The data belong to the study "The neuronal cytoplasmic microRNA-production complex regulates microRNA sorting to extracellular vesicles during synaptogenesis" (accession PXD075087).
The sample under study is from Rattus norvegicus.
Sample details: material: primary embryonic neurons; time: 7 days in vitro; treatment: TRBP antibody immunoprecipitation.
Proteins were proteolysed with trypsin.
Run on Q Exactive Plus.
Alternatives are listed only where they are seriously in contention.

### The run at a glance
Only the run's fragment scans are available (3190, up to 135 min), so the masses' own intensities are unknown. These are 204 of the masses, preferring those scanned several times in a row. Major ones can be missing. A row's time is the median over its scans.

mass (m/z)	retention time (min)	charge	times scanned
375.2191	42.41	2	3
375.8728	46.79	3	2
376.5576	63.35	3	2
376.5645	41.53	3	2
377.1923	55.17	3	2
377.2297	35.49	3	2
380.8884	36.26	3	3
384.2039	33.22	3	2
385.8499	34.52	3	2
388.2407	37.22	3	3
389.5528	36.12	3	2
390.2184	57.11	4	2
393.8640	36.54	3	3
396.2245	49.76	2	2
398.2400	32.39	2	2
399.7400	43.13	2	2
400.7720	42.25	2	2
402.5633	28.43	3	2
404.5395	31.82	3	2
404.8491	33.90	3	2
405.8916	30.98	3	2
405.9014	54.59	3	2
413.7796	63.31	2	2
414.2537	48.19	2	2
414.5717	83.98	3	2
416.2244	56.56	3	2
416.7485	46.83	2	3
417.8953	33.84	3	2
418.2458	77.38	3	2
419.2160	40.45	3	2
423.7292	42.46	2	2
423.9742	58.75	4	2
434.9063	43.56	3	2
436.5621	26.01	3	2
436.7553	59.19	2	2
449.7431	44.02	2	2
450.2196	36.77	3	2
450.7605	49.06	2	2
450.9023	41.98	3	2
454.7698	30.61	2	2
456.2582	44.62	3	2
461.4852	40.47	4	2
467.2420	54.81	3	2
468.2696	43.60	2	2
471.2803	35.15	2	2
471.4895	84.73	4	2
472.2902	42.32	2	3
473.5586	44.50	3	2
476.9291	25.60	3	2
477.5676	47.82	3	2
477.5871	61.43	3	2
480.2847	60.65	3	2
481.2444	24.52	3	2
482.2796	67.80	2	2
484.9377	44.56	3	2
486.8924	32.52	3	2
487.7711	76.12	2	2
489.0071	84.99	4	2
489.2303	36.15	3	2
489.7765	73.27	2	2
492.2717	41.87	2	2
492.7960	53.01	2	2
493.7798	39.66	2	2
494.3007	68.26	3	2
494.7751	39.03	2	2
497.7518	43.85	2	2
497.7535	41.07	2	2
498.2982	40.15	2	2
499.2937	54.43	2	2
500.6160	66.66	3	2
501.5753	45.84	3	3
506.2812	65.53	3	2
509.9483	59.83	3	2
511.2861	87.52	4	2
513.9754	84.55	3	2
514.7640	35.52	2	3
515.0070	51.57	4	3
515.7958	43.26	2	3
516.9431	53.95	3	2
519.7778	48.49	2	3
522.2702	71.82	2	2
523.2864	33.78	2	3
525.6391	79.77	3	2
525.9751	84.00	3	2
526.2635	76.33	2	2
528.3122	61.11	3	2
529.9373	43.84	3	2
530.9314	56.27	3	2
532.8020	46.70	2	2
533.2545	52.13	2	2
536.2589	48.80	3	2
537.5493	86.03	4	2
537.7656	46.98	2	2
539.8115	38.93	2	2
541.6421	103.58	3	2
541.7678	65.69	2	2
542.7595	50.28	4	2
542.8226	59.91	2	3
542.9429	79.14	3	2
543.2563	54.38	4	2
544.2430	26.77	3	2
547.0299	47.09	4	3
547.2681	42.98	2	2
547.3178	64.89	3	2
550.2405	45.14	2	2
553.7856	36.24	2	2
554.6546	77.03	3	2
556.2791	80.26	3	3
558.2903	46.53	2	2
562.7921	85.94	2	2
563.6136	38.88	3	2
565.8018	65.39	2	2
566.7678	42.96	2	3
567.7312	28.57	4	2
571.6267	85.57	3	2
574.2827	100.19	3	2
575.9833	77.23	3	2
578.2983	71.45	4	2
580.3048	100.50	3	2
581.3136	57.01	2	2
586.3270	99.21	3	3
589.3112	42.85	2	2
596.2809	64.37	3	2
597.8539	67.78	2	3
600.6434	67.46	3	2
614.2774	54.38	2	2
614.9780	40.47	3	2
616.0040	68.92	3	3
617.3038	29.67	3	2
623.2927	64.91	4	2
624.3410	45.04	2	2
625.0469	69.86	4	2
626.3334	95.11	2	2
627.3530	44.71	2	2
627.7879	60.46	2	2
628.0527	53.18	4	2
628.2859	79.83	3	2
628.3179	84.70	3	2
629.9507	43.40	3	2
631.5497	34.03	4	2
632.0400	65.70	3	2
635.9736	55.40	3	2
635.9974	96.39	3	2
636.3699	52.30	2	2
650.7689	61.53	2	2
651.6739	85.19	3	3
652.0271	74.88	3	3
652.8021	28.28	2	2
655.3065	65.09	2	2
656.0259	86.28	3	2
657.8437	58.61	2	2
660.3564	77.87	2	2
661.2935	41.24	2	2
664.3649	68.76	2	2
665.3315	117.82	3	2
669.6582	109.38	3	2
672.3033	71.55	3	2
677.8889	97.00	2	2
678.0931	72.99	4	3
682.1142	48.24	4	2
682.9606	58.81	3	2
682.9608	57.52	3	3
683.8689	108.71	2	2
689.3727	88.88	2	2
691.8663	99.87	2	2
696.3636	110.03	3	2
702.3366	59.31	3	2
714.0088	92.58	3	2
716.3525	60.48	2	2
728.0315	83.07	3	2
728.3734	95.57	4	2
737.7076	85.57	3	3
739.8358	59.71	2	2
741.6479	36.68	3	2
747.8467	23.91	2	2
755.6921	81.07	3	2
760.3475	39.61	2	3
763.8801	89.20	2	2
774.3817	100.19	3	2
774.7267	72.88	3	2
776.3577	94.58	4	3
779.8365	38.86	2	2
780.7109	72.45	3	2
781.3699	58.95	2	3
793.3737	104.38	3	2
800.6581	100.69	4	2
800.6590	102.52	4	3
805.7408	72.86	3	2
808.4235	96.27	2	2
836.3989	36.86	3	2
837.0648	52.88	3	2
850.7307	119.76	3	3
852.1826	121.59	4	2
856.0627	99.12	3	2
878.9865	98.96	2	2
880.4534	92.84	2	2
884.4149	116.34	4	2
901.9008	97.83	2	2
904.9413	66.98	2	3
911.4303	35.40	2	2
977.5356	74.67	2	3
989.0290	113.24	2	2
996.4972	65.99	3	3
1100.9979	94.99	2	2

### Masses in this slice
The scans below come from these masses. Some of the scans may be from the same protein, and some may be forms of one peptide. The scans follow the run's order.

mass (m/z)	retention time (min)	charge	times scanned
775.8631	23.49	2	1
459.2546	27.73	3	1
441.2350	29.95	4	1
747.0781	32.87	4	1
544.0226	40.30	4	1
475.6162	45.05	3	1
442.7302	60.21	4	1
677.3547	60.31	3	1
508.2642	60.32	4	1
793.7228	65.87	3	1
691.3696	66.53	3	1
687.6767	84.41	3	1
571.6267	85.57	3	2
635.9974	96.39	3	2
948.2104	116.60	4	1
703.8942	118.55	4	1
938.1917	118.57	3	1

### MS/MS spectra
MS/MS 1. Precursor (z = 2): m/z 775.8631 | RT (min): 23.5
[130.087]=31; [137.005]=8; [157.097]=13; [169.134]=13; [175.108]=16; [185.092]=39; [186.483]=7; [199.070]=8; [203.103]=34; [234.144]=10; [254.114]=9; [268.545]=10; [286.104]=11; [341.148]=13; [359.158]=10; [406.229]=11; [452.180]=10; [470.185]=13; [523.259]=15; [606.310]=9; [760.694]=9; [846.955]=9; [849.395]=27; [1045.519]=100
ID: TTSSEPVDQAEATSK
Confidence: 0.90
From: Pre-mRNA-splicing regulator WTAP (Wtap, A0A8I5XW36)
Assigned peaks:
130.087: y1-NH3
175.108: a2
185.092: b2-H2O
203.103: b2
234.144: y2
359.158: b4-H2O
406.229: y4
523.259: y10(2+)
606.310: y6
849.395: y8
1045.519: y10

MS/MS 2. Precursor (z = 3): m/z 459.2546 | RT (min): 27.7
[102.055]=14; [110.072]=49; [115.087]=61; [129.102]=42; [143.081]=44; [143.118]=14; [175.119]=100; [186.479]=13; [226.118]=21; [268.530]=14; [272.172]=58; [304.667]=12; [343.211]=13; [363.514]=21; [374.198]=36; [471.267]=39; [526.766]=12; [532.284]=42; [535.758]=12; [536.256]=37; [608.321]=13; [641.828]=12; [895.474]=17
ID: AALPQSTVHGAPAR
Confidence: 0.90
From: Proline rich 36 (Prr36, D3ZUH5)
Assigned peaks:
110.072: immonium H
115.087: a2
143.081: b2
175.119: y1
226.118: PQ internal
304.667: y6(2+)
343.211: y3
374.198: y11(3+)
471.267: y5
608.321: y6
895.474: y9

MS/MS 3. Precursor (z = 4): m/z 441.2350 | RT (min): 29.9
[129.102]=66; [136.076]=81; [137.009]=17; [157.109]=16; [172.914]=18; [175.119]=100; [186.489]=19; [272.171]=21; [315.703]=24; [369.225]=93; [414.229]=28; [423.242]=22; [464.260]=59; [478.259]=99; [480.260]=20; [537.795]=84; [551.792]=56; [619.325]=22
ID: RSTRPTQQFYQPPR
Confidence: 0.90
From: Tudor domain-containing protein 3 (Tdrd3, Q66HC1)
Assigned peaks:
136.076: immonium Y
157.109: y1-H2O
175.119: y1
272.171: y2
369.225: y3
414.229: b7(2+)
478.259: b8(2+)
480.260: y4-NH3
551.792: b9(2+)

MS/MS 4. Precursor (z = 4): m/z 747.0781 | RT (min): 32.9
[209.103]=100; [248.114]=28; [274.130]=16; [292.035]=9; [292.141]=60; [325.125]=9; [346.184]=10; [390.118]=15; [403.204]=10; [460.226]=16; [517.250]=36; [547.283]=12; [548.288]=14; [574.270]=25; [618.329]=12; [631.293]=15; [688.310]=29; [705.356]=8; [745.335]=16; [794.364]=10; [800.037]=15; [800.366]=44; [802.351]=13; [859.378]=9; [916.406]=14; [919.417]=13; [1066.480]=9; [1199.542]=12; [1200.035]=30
ID: unknown

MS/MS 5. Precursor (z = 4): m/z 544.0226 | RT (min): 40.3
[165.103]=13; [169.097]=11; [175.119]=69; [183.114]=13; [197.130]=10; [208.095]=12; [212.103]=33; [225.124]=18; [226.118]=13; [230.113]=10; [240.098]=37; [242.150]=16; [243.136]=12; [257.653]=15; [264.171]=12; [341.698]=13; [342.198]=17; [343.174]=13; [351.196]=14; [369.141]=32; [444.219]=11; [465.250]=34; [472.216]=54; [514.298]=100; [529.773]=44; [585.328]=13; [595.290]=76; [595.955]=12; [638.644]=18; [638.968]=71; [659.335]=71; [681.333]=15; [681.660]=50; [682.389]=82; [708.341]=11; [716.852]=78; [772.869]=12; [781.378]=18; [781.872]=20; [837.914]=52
ID: LQQELEDKMEVEQQNRR
Confidence: 0.99
From: Unconventional myosin-XVIIIa (Myo18a, D3ZFD0)
Assigned peaks:
175.119: y1
225.124: b2-NH3
242.150: b2
243.136: EL internal
351.196: y5(2+)
465.250: y7(2+)
529.773: y8(2+)
595.290: y9(2+)
659.335: y10(2+)
708.341: y11-NH3(2+)
716.852: y11(2+)
781.378: y12(2+)
837.914: y13(2+)

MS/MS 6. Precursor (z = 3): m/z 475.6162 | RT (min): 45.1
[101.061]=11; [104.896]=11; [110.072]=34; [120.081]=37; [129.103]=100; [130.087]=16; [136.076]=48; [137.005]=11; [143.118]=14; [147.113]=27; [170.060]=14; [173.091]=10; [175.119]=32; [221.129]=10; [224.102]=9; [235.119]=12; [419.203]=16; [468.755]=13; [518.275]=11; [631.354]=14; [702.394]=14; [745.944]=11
ID: RFDVLAPHLTKK
Confidence: 0.99
From: Unconventional myosin-XVIIIa (Myo18a, D3ZFD0)
Assigned peaks:
110.072: immonium H
120.081: immonium F
129.103: y1-H2O
130.087: y1-NH3
147.113: y1
419.203: b3
468.755: b8(2+)
518.275: b4
631.354: b5
702.394: b6

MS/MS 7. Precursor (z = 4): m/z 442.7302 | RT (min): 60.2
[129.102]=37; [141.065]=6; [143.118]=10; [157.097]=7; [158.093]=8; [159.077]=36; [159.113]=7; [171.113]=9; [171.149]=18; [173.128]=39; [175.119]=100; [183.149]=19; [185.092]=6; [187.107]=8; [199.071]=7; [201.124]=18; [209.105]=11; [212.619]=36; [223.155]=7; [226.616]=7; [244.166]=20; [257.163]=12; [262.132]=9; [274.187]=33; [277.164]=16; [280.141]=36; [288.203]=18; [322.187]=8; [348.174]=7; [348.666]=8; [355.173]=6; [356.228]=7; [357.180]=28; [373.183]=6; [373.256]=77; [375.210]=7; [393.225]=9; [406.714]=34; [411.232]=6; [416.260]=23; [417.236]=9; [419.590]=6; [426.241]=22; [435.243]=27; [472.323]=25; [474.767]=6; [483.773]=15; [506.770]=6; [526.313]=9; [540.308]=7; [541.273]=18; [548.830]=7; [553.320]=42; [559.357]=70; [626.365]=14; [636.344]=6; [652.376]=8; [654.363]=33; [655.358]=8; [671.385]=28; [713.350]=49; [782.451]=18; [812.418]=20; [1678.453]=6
ID: AAHIFSESLVC[Carbamidomethyl]HQIR
Confidence: 0.99
From: Unconventional myosin-Ib (Myo1b, Q05096)
Assigned peaks:
158.093: y1-NH3
175.119: y1
262.132: b3-H2O
277.164: y4(2+)
280.141: b3
288.203: y2
322.187: AHI internal
348.666: y5-NH3(2+)
357.180: y5(2+)
375.210: b4-H2O
393.225: b4
406.714: y6(2+)
416.260: y3
506.770: y8(2+)
553.320: y4
713.350: y5
812.418: y6
Probably co-isolated: ERSPALKSPLQSVVVR, 4+, precursor 442.26. Ions: y2 274.187, b3 373.183, y3 373.256, y4 472.323, b5 541.273, y5 559.357, b7 782.451

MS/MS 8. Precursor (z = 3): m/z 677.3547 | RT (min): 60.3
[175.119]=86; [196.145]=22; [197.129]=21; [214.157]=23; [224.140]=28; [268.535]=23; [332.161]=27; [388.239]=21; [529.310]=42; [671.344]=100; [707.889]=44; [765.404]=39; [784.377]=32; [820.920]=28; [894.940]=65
ID: QLMQDELDRKEEQVLR
Confidence: 0.90
From: Unconventional myosin-Va (Myo5a, Q9QYF3)
Assigned peaks:
175.119: y1
214.157: a2
224.140: b2-H2O
529.310: y8(2+)
671.344: prec-H2O(3+)
707.889: y11(2+)
765.404: y12(2+)
820.920: y13-NH3(2+)
894.940: y14(2+)

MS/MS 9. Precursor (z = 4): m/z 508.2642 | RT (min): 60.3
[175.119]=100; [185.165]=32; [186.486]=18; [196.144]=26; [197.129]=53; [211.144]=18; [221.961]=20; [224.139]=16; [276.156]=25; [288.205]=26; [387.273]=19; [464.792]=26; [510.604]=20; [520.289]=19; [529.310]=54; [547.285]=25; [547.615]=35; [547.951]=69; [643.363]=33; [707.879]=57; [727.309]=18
The same neutral mass as scan 8, in a different charge state and at about the same time. Recurring here: scan 8's y1, y8(2+) and y11(2+).
ID: QLMQDELDRKEEQVLR
Confidence: 0.90
From: Unconventional myosin-Va (Myo5a, Q9QYF3)
Assigned peaks:
175.119: y1
224.139: b2-H2O
288.205: y2
387.273: y3
510.604: y12(3+)
529.310: y8(2+)
643.363: y10(2+)
707.879: y11(2+)
727.309: b6-H2O

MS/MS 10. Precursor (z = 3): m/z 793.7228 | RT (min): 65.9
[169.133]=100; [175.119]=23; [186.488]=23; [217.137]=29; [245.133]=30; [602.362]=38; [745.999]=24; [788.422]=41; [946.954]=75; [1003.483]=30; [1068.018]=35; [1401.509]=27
ID: LMELSATRENETDTGEAGVSLR
Confidence: 0.90
From: Centrosomal protein 170 (Cep170, A0A0G2K315)
Assigned peaks:
175.119: y1
217.137: a2
245.133: b2
602.362: y6
788.422: y8
946.954: y18(2+)
1003.483: y19(2+)
1068.018: y20(2+)

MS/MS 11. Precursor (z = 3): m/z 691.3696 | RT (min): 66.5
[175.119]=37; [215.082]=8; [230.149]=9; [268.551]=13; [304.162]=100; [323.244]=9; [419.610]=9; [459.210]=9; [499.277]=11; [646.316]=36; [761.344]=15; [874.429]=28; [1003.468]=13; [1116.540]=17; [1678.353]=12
ID: KLVEETKQLELDLNDER
Confidence: 0.90
From: Unconventional myosin-Va (Myo5a, Q9QYF3)
Assigned peaks:
175.119: y1
230.149: TK internal
304.162: y2
323.244: b3-H2O
459.210: VEET internal
646.316: y5
761.344: y6
874.429: y7
1003.468: y8
1116.540: y9

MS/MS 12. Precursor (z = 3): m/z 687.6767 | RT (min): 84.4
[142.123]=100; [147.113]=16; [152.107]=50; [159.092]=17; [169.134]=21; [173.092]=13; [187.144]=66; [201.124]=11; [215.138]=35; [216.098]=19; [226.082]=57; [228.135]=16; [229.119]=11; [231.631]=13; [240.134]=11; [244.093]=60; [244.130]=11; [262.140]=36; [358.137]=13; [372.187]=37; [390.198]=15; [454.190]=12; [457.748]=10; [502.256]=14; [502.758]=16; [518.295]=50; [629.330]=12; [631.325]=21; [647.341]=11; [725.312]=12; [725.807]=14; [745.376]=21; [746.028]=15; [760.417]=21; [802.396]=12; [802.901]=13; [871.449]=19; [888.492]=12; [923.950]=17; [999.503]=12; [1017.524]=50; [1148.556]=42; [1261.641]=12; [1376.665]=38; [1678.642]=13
ID: LTNENLDLMEQLEKQDK
Confidence: 0.99
From: Unconventional myosin-Va (Myo5a, Q9QYF3)
Assigned peaks:
147.113: y1
187.144: a2
201.124: LD-CO internal
215.138: b2
216.098: TN internal
226.082: NE-H2O internal
228.135: NL internal
229.119: LD internal
244.093: NE internal
244.130: y2-H2O
262.140: y2
358.137: NEN internal
372.187: y3-H2O
390.198: y3
518.295: y4
629.330: y5-H2O
631.325: y10(2+)
647.341: y5
745.376: y12(2+)
760.417: y6
802.396: y13(2+)
802.901: y13(2+) 13C
871.449: y7-NH3
888.492: y7
923.950: y15(2+)
999.503: y8-H2O
1017.524: y8
1148.556: y9
1261.641: y10
1376.665: y11

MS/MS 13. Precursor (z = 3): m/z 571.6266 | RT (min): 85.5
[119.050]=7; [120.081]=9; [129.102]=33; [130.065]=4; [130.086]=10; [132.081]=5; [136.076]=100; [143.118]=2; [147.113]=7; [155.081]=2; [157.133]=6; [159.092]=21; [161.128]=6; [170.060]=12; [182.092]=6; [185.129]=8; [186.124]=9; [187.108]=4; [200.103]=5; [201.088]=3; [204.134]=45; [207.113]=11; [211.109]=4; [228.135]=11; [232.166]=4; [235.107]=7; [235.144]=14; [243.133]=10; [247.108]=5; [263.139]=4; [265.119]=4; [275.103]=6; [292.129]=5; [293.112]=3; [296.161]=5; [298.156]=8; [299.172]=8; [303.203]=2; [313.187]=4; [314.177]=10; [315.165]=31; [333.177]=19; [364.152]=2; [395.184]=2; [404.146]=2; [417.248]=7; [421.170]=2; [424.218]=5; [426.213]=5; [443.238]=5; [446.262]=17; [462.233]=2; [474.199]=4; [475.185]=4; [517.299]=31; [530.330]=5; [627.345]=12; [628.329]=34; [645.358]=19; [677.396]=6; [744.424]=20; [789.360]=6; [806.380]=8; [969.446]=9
ID: WKQYEAYVQALEGK
Confidence: 0.99
From: Pre-mRNA-splicing regulator WTAP (Wtap, A0A8I5XW36)
Assigned peaks:
129.102: y1-H2O
130.086: y1-NH3
136.076: immonium Y
147.113: y1
157.133: AL-CO internal
159.092: immonium W
185.129: AL internal
186.124: y2-H2O
187.108: y2-NH3
200.103: QA internal
201.088: EA internal
204.134: y2
207.113: AY-CO internal
228.135: VQ internal
235.107: AY internal
235.144: YV-CO internal
243.133: LE internal
263.139: YV internal
265.119: YE-CO internal
275.103: YE-H2O internal
292.129: QY internal
293.112: YE internal
298.156: b2-NH3
299.172: VQA internal
313.187: QAL internal
314.177: y6-H2O(2+)
315.165: y3-H2O
333.177: y3
364.152: YEA internal
395.184: b6-NH3(2+)
421.170: QYE internal
424.218: y11(3+)
426.213: b3-NH3
443.238: b3
446.262: y4
462.233: AYVQ internal
517.299: y5
627.345: y6-H2O
628.329: y6-NH3
645.358: y6
744.424: y7
789.360: b6-NH3
806.380: b6
969.446: b7

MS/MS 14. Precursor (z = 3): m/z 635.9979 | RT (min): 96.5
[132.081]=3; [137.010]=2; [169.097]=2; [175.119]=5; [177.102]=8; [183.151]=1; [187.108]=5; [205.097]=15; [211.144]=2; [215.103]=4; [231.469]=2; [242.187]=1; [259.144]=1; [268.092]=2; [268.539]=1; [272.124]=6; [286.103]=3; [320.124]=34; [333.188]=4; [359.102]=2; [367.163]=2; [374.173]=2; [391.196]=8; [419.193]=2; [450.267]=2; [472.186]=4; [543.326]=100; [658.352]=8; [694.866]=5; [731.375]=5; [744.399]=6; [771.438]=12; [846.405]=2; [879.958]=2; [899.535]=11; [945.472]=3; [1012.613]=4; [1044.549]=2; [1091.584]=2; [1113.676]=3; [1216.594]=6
ID: FGDVVDC[Carbamidomethyl]TLKLDPITGR
Confidence: 0.99
From: Heterogeneous nuclear ribonucleoprotein D0 (Hnrnpd, Q9JJ54)
Assigned peaks:
175.119: y1
177.102: a2
183.151: PI-CO internal
187.108: DV-CO internal
205.097: b2
211.144: PI internal
215.103: DV internal
242.187: LK internal
272.124: GDV internal
320.124: b3
333.188: y3
391.196: a4
419.193: b4
450.267: y8(2+)
543.326: y5
658.352: y6
694.866: y12(2+)
744.399: y13(2+)
771.438: y7
879.958: y16(2+)
899.535: y8
1012.613: y9

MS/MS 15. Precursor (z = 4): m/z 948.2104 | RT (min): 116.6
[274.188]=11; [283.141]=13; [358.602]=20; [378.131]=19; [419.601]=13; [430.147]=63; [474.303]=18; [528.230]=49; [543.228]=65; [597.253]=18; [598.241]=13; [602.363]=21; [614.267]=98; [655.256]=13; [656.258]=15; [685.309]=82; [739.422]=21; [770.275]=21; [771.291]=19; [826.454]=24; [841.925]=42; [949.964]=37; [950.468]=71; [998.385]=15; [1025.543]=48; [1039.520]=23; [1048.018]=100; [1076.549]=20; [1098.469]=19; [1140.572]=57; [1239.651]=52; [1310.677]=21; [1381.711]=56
ID: YKEDNIELAFDDLEPVTDDSVAAVDQASHQSLVR
Confidence: 0.90
From: Unconventional myosin-XVIIIa (Myo18a, D3ZFD0)
Assigned peaks:
274.188: y2
378.131: FDD internal
474.303: y4
528.230: PVTDD internal
602.363: y5
739.422: y6
826.454: y7
841.925: y16(2+)
949.964: y18(2+)
950.468: y18(2+) 13C
1025.543: y9
1039.520: y20-NH3(2+)
1048.018: y20(2+)
1140.572: y10
1239.651: y11
1310.677: y12
1381.711: y13

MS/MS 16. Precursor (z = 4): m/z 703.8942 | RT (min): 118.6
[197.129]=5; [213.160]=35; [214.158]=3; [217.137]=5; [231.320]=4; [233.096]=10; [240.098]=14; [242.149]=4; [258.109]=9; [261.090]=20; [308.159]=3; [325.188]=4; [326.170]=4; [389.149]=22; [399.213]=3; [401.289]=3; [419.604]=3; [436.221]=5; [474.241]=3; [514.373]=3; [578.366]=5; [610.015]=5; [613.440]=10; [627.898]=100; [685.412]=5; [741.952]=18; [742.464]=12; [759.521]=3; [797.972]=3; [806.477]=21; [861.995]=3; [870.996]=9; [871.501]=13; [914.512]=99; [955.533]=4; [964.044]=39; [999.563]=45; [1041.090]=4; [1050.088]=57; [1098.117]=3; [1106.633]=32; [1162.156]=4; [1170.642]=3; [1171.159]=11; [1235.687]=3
ID: VLMEQLTAVSEELDVRKEEVLILR
Confidence: 0.99
From: Unconventional myosin-Va (Myo5a, Q9QYF3)
Assigned peaks:
213.160: b2
233.096: ME-CO internal
240.098: EQ-H2O internal
242.149: QL internal
258.109: EQ internal
261.090: ME internal
389.149: MEQ internal
401.289: y3
514.373: y4
578.366: y9(2+)
610.015: y15(3+)
613.440: y5
627.898: y10(2+)
685.412: y11(2+)
741.952: y12(2+)
797.972: y13-NH3(2+)
806.477: y13(2+)
861.995: y14-H2O(2+)
870.996: y14(2+)
871.501: y14(2+) 13C
914.512: y15(2+)
955.533: y16-NH3(2+)
964.044: y16(2+)
999.563: y17(2+)
1041.090: y18-H2O(2+)
1050.088: y18(2+)
1098.117: y19-NH3(2+)
1106.633: y19(2+)
1162.156: y20-NH3(2+)

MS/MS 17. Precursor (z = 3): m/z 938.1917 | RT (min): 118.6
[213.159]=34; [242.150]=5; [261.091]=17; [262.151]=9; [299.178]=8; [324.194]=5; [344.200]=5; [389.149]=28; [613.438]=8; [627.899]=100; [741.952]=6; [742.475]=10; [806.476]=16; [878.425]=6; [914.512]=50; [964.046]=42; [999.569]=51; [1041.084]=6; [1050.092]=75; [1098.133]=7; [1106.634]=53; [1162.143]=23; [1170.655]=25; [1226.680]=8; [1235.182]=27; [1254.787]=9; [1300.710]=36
The same neutral mass as scan 16, in a different charge state and at about the same time. Recurring here: scan 16's y10(2+), y12(2+), y13(2+), y15(2+), y16(2+), y17(2+), y18(2+) and y19(2+).
ID: VLMEQLTAVSEELDVRKEEVLILR
Confidence: 0.99
From: Unconventional myosin-Va (Myo5a, Q9QYF3)
Assigned peaks:
213.159: b2
242.150: QL internal
261.091: ME internal
344.200: b3
389.149: MEQ internal
613.438: y5
627.899: y10(2+)
741.952: y12(2+)
742.475: y6
806.476: y13(2+)
914.512: y15(2+)
964.046: y16(2+)
999.569: y17(2+)
1041.084: y18-H2O(2+)
1050.092: y18(2+)
1106.634: y19(2+)
1162.143: y20-NH3(2+)
1170.655: y20(2+)
1226.680: y21-NH3(2+)
1235.182: y21(2+)
1254.787: y10
1300.710: y22(2+)

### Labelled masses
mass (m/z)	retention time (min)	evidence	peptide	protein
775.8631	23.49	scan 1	TTSSEPVDQAEATSK	Wtap
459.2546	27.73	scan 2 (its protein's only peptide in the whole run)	AALPQSTVHGAPAR	Prr36 (rests on one peptide)
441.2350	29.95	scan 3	RSTRPTQQFYQPPR	Tdrd3
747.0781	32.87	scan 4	no label	-
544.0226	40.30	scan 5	LQQELEDKMEVEQQNRR	Myo18a
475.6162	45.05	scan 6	RFDVLAPHLTKK	Myo18a
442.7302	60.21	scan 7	AAHIFSESLVC[Carbamidomethyl]HQIR	Myo1b
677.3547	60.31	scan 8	QLMQDELDRKEEQVLR	Myo5a
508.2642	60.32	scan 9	QLMQDELDRKEEQVLR	Myo5a
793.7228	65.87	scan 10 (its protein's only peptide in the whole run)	LMELSATRENETDTGEAGVSLR	Cep170 (rests on one peptide)
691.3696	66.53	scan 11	KLVEETKQLELDLNDER	Myo5a
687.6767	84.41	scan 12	LTNENLDLMEQLEKQDK	Myo5a
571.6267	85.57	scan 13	WKQYEAYVQALEGK	Wtap
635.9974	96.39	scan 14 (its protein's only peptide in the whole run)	FGDVVDC[Carbamidomethyl]TLKLDPITGR	Hnrnpd (rests on one peptide)
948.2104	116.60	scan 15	YKEDNIELAFDDLEPVTDDSVAAVDQASHQSLVR	Myo18a
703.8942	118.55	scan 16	VLMEQLTAVSEELDVRKEEVLILR	Myo5a
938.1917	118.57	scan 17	VLMEQLTAVSEELDVRKEEVLILR	Myo5a

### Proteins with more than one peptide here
- Scans 1 and 13: 2 peptides of Pre-mRNA-splicing regulator WTAP (Wtap, A0A8I5XW36). These scans cover residues 30-43 and 254-268 of its 395 residues.
- Scans 5, 6 and 15: 3 peptides of Unconventional myosin-XVIIIa (Myo18a, D3ZFD0). These scans cover residues 835-868, 1114-1125 and 1379-1395 of its 2044 residues.
- Scans 8, 9, 11, 12, 16 and 17: 4 peptides of Unconventional myosin-Va (Myo5a, Q9QYF3). These scans cover residues 1059-1075, 1170-1185, 1247-1270 and 1381-1397 of its 1828 residues.